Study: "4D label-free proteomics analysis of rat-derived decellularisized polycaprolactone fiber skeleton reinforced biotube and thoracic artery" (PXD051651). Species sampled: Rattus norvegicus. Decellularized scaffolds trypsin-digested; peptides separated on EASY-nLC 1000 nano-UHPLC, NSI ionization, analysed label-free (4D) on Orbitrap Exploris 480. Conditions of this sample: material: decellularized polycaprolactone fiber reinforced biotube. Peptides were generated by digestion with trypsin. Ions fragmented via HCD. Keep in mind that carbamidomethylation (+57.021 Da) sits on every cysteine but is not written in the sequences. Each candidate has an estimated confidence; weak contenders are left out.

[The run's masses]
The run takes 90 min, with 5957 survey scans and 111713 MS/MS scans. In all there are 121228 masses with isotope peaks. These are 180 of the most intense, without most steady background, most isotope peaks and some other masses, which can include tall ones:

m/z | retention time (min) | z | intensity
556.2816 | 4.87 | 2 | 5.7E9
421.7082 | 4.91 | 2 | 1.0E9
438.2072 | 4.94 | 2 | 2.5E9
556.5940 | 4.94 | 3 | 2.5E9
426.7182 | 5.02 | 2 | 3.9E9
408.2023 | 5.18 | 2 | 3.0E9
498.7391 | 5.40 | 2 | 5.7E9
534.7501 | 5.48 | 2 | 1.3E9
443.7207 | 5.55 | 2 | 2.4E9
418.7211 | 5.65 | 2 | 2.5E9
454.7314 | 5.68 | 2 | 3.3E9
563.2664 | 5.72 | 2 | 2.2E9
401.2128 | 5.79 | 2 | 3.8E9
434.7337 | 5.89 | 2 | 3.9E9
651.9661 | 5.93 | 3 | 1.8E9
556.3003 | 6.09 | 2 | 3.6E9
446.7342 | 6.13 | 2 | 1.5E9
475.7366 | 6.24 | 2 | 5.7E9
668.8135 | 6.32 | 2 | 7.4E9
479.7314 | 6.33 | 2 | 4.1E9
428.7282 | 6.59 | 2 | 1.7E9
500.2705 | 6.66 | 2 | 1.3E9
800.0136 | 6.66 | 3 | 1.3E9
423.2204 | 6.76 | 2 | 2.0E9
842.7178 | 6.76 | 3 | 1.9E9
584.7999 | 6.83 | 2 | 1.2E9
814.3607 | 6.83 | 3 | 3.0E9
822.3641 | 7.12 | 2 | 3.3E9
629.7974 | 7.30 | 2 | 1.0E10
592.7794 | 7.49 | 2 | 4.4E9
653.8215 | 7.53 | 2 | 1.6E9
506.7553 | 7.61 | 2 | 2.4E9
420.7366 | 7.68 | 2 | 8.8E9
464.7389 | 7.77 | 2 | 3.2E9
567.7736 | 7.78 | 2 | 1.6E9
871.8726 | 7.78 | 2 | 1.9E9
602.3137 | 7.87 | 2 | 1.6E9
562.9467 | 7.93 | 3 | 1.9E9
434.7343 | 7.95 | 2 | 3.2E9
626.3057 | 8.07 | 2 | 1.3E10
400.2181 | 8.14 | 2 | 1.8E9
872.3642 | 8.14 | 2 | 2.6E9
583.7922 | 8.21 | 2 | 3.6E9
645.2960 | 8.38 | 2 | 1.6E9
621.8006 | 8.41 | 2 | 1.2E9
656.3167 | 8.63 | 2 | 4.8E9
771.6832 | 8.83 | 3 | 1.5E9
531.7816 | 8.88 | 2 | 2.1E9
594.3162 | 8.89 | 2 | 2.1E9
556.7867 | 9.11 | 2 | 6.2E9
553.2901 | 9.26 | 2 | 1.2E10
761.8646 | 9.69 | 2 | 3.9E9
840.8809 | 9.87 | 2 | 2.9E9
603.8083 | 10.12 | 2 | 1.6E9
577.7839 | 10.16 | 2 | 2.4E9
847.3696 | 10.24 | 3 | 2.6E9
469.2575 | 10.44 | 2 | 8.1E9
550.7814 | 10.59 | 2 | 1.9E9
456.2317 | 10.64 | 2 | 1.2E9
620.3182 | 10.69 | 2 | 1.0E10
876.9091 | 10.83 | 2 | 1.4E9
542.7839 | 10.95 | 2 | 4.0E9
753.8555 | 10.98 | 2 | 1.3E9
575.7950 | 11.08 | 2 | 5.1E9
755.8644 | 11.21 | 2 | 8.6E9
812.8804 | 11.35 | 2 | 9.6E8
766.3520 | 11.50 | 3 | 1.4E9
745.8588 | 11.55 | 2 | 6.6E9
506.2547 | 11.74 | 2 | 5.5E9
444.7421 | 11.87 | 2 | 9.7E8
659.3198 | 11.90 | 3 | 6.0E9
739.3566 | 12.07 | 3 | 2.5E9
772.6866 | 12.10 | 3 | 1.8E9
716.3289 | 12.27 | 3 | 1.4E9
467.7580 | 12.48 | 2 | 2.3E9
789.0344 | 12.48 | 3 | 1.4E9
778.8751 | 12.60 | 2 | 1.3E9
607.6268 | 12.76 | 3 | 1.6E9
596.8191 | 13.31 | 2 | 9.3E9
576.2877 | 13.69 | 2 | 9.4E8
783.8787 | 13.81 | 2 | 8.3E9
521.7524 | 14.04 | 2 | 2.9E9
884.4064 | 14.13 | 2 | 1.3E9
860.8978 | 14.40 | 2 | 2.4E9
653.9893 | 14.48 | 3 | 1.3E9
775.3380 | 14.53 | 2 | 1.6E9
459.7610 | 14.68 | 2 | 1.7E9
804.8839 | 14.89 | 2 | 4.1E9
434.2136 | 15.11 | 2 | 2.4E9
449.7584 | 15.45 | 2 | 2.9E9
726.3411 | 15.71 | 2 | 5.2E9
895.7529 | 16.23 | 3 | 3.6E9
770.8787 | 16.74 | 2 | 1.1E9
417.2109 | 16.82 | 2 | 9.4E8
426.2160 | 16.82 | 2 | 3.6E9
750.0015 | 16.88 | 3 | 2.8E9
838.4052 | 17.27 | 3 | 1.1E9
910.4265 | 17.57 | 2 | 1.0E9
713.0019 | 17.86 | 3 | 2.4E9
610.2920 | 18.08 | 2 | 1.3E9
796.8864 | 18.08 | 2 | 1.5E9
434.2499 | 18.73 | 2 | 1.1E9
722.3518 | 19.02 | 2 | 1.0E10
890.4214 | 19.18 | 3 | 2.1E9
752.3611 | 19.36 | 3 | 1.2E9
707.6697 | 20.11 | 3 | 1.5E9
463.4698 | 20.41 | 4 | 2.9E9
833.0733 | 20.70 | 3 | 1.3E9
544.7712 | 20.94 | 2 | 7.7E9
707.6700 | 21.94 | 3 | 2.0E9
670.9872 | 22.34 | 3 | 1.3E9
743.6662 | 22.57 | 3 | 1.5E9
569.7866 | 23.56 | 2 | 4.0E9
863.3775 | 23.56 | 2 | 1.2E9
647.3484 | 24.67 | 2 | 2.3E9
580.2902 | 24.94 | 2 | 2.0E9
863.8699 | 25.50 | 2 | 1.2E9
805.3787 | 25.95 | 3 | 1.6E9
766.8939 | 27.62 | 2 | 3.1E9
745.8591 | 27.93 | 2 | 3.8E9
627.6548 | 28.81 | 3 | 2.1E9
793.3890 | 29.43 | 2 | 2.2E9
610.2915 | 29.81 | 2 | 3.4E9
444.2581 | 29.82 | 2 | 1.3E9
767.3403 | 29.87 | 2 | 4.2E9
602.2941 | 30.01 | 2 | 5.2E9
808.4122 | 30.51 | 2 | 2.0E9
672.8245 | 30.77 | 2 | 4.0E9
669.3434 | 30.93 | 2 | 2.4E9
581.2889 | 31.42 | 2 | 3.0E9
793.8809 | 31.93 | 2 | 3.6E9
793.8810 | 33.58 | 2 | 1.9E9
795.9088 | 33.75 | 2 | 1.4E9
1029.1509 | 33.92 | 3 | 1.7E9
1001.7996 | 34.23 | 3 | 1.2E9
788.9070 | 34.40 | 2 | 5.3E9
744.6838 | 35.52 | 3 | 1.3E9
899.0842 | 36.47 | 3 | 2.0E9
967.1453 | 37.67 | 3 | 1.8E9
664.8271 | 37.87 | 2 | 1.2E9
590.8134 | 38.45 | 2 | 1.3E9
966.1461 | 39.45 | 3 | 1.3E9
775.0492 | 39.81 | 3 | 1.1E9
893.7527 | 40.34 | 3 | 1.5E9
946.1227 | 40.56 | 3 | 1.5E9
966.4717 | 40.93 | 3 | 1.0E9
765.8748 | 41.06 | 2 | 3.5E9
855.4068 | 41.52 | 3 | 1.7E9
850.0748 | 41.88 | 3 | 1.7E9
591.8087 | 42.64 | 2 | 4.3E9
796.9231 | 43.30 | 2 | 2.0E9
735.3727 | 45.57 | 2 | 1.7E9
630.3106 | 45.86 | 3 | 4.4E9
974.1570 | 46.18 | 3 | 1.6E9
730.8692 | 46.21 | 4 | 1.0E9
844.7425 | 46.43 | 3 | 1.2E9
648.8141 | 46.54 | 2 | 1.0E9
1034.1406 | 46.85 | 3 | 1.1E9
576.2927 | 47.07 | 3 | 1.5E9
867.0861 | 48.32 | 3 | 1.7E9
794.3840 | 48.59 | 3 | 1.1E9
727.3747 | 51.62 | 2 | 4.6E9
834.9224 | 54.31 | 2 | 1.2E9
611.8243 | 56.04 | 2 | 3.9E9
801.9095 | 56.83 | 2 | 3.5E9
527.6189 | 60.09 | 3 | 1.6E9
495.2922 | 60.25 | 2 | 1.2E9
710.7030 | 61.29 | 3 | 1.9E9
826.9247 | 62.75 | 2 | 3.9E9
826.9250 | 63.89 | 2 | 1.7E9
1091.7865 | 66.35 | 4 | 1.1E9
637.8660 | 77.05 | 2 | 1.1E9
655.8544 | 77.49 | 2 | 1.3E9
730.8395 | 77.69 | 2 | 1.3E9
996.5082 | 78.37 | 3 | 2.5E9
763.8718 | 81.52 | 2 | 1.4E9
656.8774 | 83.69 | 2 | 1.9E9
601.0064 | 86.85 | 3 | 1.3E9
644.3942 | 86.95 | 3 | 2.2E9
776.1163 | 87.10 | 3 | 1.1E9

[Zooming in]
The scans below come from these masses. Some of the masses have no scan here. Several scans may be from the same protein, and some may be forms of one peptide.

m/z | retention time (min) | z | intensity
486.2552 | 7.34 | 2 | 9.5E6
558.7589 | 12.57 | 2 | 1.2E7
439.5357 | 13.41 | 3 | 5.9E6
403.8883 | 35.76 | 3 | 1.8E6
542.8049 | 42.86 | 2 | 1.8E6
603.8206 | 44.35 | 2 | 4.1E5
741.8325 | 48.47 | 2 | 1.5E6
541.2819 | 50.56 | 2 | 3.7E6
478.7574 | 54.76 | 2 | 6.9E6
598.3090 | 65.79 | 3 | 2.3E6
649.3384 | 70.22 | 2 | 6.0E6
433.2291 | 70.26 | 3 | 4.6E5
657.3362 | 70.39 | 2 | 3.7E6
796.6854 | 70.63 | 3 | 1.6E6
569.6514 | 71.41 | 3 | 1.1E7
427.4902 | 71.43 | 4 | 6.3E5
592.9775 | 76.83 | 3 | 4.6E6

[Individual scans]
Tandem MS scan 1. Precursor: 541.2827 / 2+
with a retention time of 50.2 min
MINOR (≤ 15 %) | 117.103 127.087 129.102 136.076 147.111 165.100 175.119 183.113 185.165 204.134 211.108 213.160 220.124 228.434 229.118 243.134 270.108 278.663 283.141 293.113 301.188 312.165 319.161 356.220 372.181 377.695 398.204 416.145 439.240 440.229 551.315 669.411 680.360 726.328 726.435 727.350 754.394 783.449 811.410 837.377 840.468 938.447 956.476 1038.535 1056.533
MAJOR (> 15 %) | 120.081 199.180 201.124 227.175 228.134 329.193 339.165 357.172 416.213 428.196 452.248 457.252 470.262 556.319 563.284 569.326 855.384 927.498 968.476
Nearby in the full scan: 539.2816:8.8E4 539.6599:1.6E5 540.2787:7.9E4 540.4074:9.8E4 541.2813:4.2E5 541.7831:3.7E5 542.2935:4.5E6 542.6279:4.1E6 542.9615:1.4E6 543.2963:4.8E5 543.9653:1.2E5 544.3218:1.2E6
Annotated peaks: 120.081 Imm-F; 129.102 y1-H2O; 136.076 Imm-Y; 147.111 y1; 199.180 a2; 204.134 y2; 227.175 b2; 270.108 int. PN[Deamidated]G; 319.161 y3; 356.220 b3; 398.204 y4-H2O; 416.213 y4; 428.196 y7²⁺; 563.284 y5; 837.377 y7-H2O; 855.384 y7; 968.476 y8
Interpretation: ILEYFPN[Deamidated]GK
Confidence in the match: 0.99
Source protein: CD48 antigen (Cd48, P10252)

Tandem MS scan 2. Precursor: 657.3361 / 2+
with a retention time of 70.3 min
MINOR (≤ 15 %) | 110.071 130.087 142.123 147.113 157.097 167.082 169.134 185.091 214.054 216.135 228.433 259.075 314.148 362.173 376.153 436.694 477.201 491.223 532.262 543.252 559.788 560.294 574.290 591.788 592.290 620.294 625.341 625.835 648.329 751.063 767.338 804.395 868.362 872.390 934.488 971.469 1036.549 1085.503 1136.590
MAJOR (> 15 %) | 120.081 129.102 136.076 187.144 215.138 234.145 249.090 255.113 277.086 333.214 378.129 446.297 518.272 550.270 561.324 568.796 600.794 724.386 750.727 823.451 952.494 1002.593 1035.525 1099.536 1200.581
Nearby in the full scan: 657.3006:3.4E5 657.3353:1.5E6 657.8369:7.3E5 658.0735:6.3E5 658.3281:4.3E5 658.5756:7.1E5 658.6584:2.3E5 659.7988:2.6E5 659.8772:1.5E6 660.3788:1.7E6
Annotated peaks: 129.102 y1-H2O; 130.087 y1-NH3; 136.076 Imm-Y; 147.113 y1; 187.144 a2; 215.138 b2; 216.135 y2-H2O; 234.145 y2; 249.090 int. TM[Oxidation]; 259.075 int. M[Oxidation]E-H2O; 277.086 int. M[Oxidation]E; 333.214 y3; 362.173 b3; 376.153 int. M[Oxidation]EV; 446.297 y4; 477.201 int. TM[Oxidation]EV; 491.223 b4; 518.272 y9-CH4SO²⁺; 550.270 y9²⁺; 561.324 y5; 568.796 y10-CH4SO²⁺; 591.788 y10-H2O²⁺; 592.290 y10-H2O²⁺ iso1; 600.794 y10²⁺; 625.341 p-CH4SO²⁺; 648.329 p-H2O²⁺; 724.386 y6; 823.451 y7; 934.488 y8-H2O; 952.494 y8; 1099.536 y9; 1136.590 y10-CH4SO; 1200.581 y10
Interpretation: ITM[Oxidation]EVYDLVSK
Confidence in the match: 0.99
Source protein: CD48 antigen (Cd48, P10252)

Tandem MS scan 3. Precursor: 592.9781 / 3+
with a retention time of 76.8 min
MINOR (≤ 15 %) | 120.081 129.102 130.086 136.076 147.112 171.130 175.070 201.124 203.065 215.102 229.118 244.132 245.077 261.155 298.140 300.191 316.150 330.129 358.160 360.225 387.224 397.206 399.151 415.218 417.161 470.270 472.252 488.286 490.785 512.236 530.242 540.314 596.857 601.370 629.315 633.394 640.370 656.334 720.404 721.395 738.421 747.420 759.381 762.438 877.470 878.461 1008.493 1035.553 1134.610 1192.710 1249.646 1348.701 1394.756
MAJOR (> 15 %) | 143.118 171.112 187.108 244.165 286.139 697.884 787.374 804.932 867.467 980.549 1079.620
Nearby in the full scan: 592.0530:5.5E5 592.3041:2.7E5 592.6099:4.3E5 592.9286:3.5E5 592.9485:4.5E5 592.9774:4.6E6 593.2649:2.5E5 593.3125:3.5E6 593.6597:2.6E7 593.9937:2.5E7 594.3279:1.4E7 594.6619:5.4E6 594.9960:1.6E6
Annotated peaks: 129.102 y1-H2O; 130.086 y1-NH3; 136.076 Imm-Y; 147.112 y1; 175.070 a2; 203.065 b2; 244.165 y2; 298.140 b3-H2O; 316.150 b3; 472.252 b4; 629.315 b11²⁺; 633.394 y5; 656.334 b6; 759.381 a7; 762.438 y6; 787.374 b7; 877.470 y7
Interpretation: DSLRPSMIDELYLPK
Confidence in the match: 0.99
Source protein: Serine protease inhibitor A3N (Serpina3n, P09006)
Another precursor seems to contribute: GLDVDSLVIEHIQVNK [z=3] - 171.112 b2; 261.155 y2; 286.139 b3; 360.225 y3; 601.370 y5; 738.421 y6; 867.467 y7; 980.549 y8; 1079.620 y9; 1192.710 y10; 1394.756 y12

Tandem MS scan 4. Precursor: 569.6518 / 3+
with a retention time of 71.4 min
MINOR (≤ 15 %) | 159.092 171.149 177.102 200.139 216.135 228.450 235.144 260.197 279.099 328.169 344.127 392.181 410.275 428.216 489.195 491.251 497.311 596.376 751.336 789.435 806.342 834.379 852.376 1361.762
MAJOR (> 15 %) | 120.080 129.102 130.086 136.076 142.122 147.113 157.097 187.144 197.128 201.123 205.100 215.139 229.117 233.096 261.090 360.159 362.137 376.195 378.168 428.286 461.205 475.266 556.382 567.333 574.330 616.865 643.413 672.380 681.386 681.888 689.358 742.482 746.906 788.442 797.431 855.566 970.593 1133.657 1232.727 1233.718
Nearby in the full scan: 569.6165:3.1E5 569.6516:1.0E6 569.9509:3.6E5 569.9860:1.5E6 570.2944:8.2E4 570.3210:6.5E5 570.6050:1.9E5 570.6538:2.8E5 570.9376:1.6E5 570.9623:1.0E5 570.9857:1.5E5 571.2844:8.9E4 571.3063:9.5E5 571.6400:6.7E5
Compared with scan 2, this peptide measures about 393.28 Da heavier. The peaks in common include scan 2's b2 and y1. Shifted by that mass, divided by the ion's charge: that scan's y9²⁺ to 746.906 (y13²⁺ here), y10²⁺ to 797.431 (y14²⁺ here).
Annotated peaks: 129.102 y1-H2O; 130.086 y1-NH3; 136.076 Imm-Y; 147.113 y1; 187.144 a2; 197.128 b2-H2O; 201.123 int. EV-CO; 205.100 int. TM-CO; 215.139 b2; 216.135 int. SK; 229.117 int. EV; 233.096 int. TM; 260.197 y2; 261.090 int. ME; 279.099 int. YD; 328.169 b3-H2O; 344.127 int. TME-H2O; 360.159 int. MEV; 362.137 int. TME; 378.168 int. VYD; 392.181 int. EVY; 410.275 y4-H2O; 428.286 y4; 461.205 int. TMEV; 491.251 int. VYDL; 556.382 y5; 567.333 y10²⁺; 616.865 y11²⁺; 643.413 y6; 672.380 y12-H2O²⁺; 681.386 y12²⁺; 681.888 y12²⁺ iso1; 742.482 y7; 746.906 y13²⁺; 797.431 y14²⁺; 852.376 b7; 855.566 y8; 970.593 y9; 1133.657 y10; 1232.727 y11; 1361.762 y12
Interpretation: ITMEVYDLVSKPAIK
Confidence in the match: 0.99
Source protein: CD48 antigen (Cd48, P10252)

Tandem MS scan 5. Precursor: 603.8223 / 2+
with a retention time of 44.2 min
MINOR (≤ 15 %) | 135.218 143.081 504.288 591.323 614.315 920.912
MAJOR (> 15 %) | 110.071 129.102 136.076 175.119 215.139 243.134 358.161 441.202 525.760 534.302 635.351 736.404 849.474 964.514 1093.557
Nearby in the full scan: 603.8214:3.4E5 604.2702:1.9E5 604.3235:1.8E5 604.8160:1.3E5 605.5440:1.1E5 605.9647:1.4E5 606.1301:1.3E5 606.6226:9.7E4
Annotated peaks: 136.076 Imm-Y; 175.119 y1; 215.139 a2; 243.134 b2; 358.161 b3; 534.302 y4; 635.351 y5; 736.404 y6; 849.474 y7; 964.514 y8; 1093.557 y9
Interpretation: LEDLTTPYVR
Confidence in the match: 0.99
Source protein: Serine protease inhibitor A3N (Serpina3n, P09006)

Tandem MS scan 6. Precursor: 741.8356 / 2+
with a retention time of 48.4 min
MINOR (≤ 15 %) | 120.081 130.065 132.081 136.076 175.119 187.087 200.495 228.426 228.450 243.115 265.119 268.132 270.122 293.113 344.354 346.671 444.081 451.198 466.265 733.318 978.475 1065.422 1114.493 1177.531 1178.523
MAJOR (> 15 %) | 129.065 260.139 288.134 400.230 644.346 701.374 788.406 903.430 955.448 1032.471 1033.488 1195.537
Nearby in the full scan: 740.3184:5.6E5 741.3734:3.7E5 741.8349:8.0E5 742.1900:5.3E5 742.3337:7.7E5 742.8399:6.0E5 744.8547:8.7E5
Annotated peaks: 120.081 Imm-F; 136.076 Imm-Y; 175.119 y1; 260.139 a2; 265.119 int. YE-CO; 270.122 b2-H2O; 288.134 b2; 293.113 int. YE; 400.230 y3; 451.198 b3; 644.346 y5; 701.374 y6; 733.318 p-NH3²⁺; 788.406 y7; 903.430 y8; 1032.471 y9; 1065.422 b9-H2O; 1177.531 y10-H2O; 1178.523 y10-NH3; 1195.537 y10
Interpretation: TWYEDSGPFPQR
Confidence in the match: 0.99
Source protein: CD48 antigen (Cd48, P10252)

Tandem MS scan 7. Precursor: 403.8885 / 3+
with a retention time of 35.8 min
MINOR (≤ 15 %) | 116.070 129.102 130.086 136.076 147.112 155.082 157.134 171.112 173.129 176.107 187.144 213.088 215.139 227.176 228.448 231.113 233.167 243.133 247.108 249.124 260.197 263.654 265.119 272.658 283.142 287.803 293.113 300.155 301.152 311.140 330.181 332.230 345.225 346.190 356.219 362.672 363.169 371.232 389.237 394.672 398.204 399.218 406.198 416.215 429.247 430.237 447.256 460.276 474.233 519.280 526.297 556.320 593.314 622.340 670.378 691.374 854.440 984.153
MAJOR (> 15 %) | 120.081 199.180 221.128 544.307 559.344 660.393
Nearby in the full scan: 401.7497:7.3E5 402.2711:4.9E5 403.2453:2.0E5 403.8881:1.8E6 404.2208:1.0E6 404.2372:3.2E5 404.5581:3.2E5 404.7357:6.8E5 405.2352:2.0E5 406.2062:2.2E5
Against scan 1, the neutral mass is about 128.09 Da heavier. Recurring here: that scan's b2, b3 and y1. Shifted by that mass: that scan's y2 to 332.230 (y3 here), y3 to 447.256 (y4 here), y4 to 544.307 (y5 here), y5 to 691.374 (y6 here).
Annotated peaks: 120.081 Imm-F; 129.102 y1-H2O; 130.086 y1-NH3; 136.076 Imm-Y; 147.112 y1; 199.180 a2; 213.088 int. PN[Deamidated]; 215.139 int. LE-CO; 227.176 b2; 243.133 int. LE; 265.119 int. EY-CO; 272.658 y5²⁺; 283.142 int. YF-CO; 293.113 int. EY; 301.152 int. N[Deamidated]GK; 311.140 int. YF; 332.230 y3; 346.190 y6²⁺; 356.219 b3; 398.204 int. PN[Deamidated]GK; 406.198 int. LEY; 429.247 y4-H2O; 430.237 y4-NH3; 447.256 y4; 519.280 b4; 544.307 y5; 691.374 y6; 854.440 y7
Interpretation: ILEYFPN[Deamidated]GKK
Confidence in the match: 0.98
Source protein: CD48 antigen (Cd48, P10252)

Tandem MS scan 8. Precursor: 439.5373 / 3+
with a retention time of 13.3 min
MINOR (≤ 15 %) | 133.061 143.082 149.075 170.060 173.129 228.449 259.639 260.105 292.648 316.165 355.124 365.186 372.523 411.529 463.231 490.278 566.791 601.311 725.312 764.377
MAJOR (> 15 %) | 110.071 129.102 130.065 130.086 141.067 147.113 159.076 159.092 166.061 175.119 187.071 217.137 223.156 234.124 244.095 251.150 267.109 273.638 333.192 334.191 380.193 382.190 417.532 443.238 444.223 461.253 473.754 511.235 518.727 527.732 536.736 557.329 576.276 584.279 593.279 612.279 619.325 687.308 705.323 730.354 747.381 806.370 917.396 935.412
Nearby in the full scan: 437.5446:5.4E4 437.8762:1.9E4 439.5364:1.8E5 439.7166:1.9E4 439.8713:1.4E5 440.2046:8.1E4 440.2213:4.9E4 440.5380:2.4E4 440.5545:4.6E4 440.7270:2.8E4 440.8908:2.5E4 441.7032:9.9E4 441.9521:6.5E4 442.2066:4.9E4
Annotated peaks: 110.071 Imm-H; 129.102 y1-H2O; 130.086 y1-NH3; 147.113 y1; 159.092 Imm-W; 217.137 a2; 223.156 int. LH-CO; 244.095 int. DQ; 251.150 int. LH; 267.109 int. HE; 316.165 y2-NH3; 333.192 y2; 380.193 int. LHE; 382.190 b3; 443.238 y3-H2O; 444.223 y3-NH3; 461.253 y3; 511.235 b4; 527.732 y8-H2O²⁺; 536.736 y8²⁺; 576.276 y4; 584.279 y9-H2O²⁺; 593.279 y9²⁺; 612.279 b5; 687.308 y5-H2O; 705.323 y5; 806.370 y6; 917.396 y7-H2O; 935.412 y7
Interpretation: MLHETEDQWK
Confidence in the match: 0.99
Source protein: CD48 antigen (Cd48, P10252)

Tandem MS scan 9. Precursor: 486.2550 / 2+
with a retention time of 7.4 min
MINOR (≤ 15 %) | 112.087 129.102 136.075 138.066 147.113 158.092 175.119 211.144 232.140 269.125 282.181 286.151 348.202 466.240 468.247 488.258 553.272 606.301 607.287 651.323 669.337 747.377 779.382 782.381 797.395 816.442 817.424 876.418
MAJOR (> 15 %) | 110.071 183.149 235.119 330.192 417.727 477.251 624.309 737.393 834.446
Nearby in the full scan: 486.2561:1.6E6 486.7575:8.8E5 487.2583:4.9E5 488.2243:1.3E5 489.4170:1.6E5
Annotated peaks: 110.071 Imm-H; 112.087 Imm-R-NH3; 136.075 Imm-Y; 158.092 y1-NH3; 175.119 y1; 183.149 int. PL-CO; 211.144 int. PL; 235.119 b2; 282.181 int. PLA; 286.151 y2-NH3; 330.192 b3-H2O; 348.202 b3; 417.727 y7²⁺; 466.240 y3; 477.251 p-H2O²⁺; 488.258 b5-H2O; 553.272 y4; 606.301 y5-H2O; 607.287 y5-NH3; 624.309 y5; 651.323 b6-H2O; 669.337 b6; 737.393 y6; 779.382 b7-H2O; 797.395 b7; 816.442 y7-H2O; 817.424 y7-NH3; 834.446 y7
Interpretation: HPLASYQR
Confidence in the match: 0.99
Source protein: CD48 antigen (Cd48, P10252)

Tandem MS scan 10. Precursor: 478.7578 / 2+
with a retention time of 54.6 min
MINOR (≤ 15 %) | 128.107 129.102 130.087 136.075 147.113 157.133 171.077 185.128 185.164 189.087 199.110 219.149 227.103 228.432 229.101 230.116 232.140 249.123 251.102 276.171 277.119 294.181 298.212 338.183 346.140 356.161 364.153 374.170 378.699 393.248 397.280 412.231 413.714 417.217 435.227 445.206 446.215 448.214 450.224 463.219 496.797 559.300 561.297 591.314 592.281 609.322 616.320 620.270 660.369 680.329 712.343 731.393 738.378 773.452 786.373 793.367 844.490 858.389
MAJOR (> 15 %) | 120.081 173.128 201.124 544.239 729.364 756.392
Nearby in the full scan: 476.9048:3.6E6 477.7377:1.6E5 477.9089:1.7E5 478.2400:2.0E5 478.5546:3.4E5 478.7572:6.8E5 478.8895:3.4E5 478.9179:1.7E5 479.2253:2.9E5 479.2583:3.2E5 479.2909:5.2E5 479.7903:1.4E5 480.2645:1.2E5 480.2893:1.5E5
Annotated peaks: 120.081 Imm-F; 129.102 y1-H2O; 130.087 y1-NH3; 147.113 y1; 173.128 a2; 201.124 b2; 249.123 int. FE-CO; 276.171 y2-H2O; 277.119 int. FE; 294.181 y2; 346.140 int. FES-H2O; 364.153 int. FES; 378.699 y6²⁺; 393.248 y3; 463.219 int. VFES; 591.314 y5-H2O; 609.322 y5; 738.378 y6-H2O; 756.392 y6
Interpretation: TVFESVFK
Confidence in the match: 0.95
Source protein: CD48 antigen (Cd48, P10252)

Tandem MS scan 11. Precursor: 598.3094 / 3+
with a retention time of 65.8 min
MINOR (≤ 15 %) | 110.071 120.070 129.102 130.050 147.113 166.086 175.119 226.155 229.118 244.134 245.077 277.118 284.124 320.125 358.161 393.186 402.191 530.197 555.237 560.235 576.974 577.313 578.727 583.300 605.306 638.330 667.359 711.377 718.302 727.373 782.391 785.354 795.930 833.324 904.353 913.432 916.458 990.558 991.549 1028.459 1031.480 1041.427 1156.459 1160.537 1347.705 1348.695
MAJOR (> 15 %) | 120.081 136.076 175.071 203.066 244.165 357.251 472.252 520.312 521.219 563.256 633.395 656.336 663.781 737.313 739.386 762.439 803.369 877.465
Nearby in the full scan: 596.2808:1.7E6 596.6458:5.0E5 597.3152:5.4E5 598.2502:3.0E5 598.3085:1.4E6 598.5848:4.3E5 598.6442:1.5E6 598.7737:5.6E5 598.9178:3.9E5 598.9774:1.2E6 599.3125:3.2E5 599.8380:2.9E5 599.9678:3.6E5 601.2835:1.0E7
Against scan 3, the neutral mass is about 15.99 Da heavier. Recurring here: that scan's b2, b4, b6, y1, y2, y5, y6 and y7. Moved by the same mass: that scan's b7 to 803.369.
Annotated peaks: 129.102 y1-H2O; 136.076 Imm-Y; 147.113 y1; 175.071 a2; 203.066 b2; 226.155 y2-H2O; 229.118 int. ID; 244.165 y2; 245.077 int. DE; 357.251 y3; 358.161 int. IDE; 393.186 b7-H2O²⁺; 402.191 b7²⁺; 472.252 b4; 520.312 y4; 560.235 int. PSM[Oxidation]ID; 576.974 p-CH4SO³⁺; 577.313 p-CH4SO³⁺ iso1; 633.395 y5; 638.330 b6-H2O; 656.336 b6; 739.386 y12²⁺; 762.439 y6; 785.354 b7-H2O; 795.930 y13²⁺; 803.369 b7; 877.465 y7; 916.458 b8; 990.558 y8; 1031.480 b9; 1160.537 b10
Interpretation: DSLRPSM[Oxidation]IDELYLPK
Confidence in the match: 0.99
Source protein: Serine protease inhibitor A3N (Serpina3n, P09006)

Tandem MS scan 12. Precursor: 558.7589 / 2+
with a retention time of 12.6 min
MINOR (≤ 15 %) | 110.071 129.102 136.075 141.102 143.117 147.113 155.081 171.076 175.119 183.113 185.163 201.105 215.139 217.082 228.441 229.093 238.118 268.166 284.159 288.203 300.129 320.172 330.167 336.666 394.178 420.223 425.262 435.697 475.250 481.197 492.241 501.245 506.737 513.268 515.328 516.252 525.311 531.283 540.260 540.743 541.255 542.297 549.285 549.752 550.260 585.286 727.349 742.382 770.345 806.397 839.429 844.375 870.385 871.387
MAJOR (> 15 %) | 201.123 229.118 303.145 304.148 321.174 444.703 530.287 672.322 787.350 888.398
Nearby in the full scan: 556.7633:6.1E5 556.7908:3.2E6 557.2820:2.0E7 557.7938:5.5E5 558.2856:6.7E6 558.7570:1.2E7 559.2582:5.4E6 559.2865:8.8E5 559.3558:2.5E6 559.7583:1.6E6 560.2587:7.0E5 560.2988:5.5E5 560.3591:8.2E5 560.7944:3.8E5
Annotated peaks: 110.071 Imm-H; 175.119 y1; 201.123 a2; 215.139 int. LT; 217.082 int. TD; 229.118 b2; 288.203 y2; 330.167 b3; 336.666 y5²⁺; 394.178 y6²⁺; 425.262 y3; 435.697 y7-H2O²⁺; 444.703 y7²⁺; 492.241 y8-H2O²⁺; 501.245 y8²⁺; 549.752 p-H2O²⁺; 672.322 y5; 787.350 y6; 870.385 y7-H2O; 871.387 y7-H2O iso1; 888.398 y7
Interpretation: N[Deamidated]LTDSCHLR
Confidence in the match: 0.99
Source protein: CD48 antigen (Cd48, P10252)

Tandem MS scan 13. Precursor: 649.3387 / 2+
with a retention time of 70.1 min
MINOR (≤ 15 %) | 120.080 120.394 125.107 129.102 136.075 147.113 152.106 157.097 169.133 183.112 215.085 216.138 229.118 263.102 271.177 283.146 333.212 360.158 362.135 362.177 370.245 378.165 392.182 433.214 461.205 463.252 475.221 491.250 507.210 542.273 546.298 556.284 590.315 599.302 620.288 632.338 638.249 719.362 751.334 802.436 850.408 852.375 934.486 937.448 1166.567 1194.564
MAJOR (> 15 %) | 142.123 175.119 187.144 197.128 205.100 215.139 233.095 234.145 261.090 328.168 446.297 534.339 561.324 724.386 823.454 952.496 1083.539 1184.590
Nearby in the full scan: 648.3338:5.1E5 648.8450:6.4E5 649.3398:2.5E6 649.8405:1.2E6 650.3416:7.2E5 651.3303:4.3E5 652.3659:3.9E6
Compared with scan 2, the neutral mass is about 15.99 Da lighter. Recurring here: scan 2's y1, y2, y3, y4, y5, y6, y7 and y8. Shifted by that mass, divided by the ion's charge: that scan's b4 to 475.221, y9 to 1083.539, y9²⁺ to 542.273, y10 to 1184.590.
Annotated peaks: 129.102 y1-H2O; 136.075 Imm-Y; 147.113 y1; 187.144 a2; 197.128 b2-H2O; 205.100 int. TM-CO; 215.085 int. TM-H2O; 215.139 b2; 229.118 int. EV; 233.095 int. TM; 234.145 y2; 261.090 int. ME; 328.168 b3-H2O; 333.212 y3; 360.158 int. MEV; 362.135 int. TME; 378.165 int. VYD; 392.182 int. EVY; 446.297 y4; 461.205 int. TMEV; 475.221 b4; 491.250 int. VYDL; 507.210 int. EVYD; 542.273 y9²⁺; 556.284 b5-H2O; 561.324 y5; 724.386 y6; 823.454 y7; 852.375 b7; 934.486 y8-H2O; 952.496 y8; 1083.539 y9; 1166.567 y10-H2O; 1184.590 y10
Interpretation: ITMEVYDLVSK
Confidence in the match: 0.99
Source protein: CD48 antigen (Cd48, P10252)

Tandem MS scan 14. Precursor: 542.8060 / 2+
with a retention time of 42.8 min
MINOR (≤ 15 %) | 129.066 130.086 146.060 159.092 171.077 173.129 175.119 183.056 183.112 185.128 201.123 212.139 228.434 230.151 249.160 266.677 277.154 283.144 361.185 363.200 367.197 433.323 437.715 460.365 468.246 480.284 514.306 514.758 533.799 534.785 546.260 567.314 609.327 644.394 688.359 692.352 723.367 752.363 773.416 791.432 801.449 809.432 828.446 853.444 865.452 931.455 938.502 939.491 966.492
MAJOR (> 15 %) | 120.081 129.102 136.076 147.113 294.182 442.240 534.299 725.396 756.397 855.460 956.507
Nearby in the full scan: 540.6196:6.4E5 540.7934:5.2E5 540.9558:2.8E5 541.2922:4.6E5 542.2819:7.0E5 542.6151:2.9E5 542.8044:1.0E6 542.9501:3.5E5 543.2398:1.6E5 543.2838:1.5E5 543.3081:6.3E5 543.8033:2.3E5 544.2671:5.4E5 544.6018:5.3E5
Against scan 10, the neutral mass is about 128.10 Da heavier. The peaks in common include that scan's y1, y2, y5 and y6.
Annotated peaks: 120.081 Imm-F; 129.102 y1-H2O; 130.086 y1-NH3; 147.113 y1; 173.129 int. TV-CO; 183.112 int. TV-H2O; 201.123 int. TV; 212.139 b2-H2O; 230.151 b2; 277.154 y2-NH3; 294.182 y2; 480.284 y4; 533.799 p-H2O²⁺; 534.299 p-NH3²⁺; 609.327 y5; 756.397 y6; 773.416 b7-H2O; 791.432 b7; 855.460 y7; 938.502 b8; 939.491 y8-NH3; 956.507 y8
Interpretation: KTVFESVFK
Confidence in the match: 0.99
Source protein: CD48 antigen (Cd48, P10252)

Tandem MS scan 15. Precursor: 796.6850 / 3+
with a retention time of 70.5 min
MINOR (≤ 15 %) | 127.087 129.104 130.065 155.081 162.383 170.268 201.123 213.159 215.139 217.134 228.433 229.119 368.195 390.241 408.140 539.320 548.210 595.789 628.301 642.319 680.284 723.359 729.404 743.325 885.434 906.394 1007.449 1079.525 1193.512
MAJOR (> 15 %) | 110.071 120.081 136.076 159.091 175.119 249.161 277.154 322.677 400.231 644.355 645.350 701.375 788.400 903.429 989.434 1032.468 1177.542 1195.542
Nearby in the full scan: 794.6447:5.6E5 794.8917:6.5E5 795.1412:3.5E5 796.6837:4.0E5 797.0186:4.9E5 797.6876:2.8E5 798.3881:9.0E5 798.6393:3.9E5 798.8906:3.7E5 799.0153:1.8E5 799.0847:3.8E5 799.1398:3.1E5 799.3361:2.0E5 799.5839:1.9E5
Compared with scan 6, the neutral mass is about 905.38 Da heavier. Shared peaks include that scan's y1, y3, y5, y6, y7, y8, y9 and y10. Moved by the same mass: that scan's b2 to 1193.512 (b10 here).
Annotated peaks: 120.081 Imm-F; 127.087 int. GP-CO; 136.076 Imm-Y; 155.081 int. GP; 159.091 Imm-W; 175.119 y1; 201.123 a2; 229.119 b2; 322.677 y5²⁺; 400.231 y3; 408.140 int. YED; 628.301 b6; 644.355 y5; 701.375 y6; 743.325 b7; 788.400 y7; 885.434 y8-H2O; 903.429 y8; 906.394 b8; 989.434 b9-H2O; 1007.449 b9; 1032.468 y9; 1177.542 y10-H2O; 1193.512 b10; 1195.542 y10
Interpretation: VEDQGVDYTWYEDSGPFPQR
Confidence in the match: 0.99
Source protein: CD48 antigen (Cd48, P10252)

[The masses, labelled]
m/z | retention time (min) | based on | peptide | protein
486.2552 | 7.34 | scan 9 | HPLASYQR | Cd48
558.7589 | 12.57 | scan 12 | N[Deamidated]LTDSCHLR | Cd48
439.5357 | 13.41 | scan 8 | MLHETEDQWK | Cd48
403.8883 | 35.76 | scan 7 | ILEYFPN[Deamidated]GKK | Cd48
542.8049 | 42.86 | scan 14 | KTVFESVFK | Cd48
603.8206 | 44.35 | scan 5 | LEDLTTPYVR | Serpina3n
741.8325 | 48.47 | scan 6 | TWYEDSGPFPQR | Cd48
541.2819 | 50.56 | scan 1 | ILEYFPN[Deamidated]GK | Cd48
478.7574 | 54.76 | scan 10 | TVFESVFK | Cd48
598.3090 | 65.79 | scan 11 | DSLRPSM[Oxidation]IDELYLPK | Serpina3n
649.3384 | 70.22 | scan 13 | ITMEVYDLVSK | Cd48
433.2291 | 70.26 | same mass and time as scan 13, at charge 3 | ITMEVYDLVSK | Cd48
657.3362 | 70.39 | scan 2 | ITM[Oxidation]EVYDLVSK | Cd48
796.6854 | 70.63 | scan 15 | VEDQGVDYTWYEDSGPFPQR | Cd48
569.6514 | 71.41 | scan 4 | ITMEVYDLVSKPAIK | Cd48
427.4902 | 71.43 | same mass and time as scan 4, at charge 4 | ITMEVYDLVSKPAIK | Cd48
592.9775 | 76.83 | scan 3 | DSLRPSMIDELYLPK | Serpina3n

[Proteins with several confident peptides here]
- Scans 1, 2, 4, 6, 7, 8, 9, 10, 12, 13, 14 and 15: 11 peptides of CD48 antigen (Cd48, P10252). These scans cover residues 46-53, 64-81, 110-134, 140-148 and 153-172 of its 240 residues.
- Scans 3, 5 and 11: 2 peptides of Serine protease inhibitor A3N (Serpina3n, P09006). These scans cover residues 244-253 and 299-313 of its 418 residues.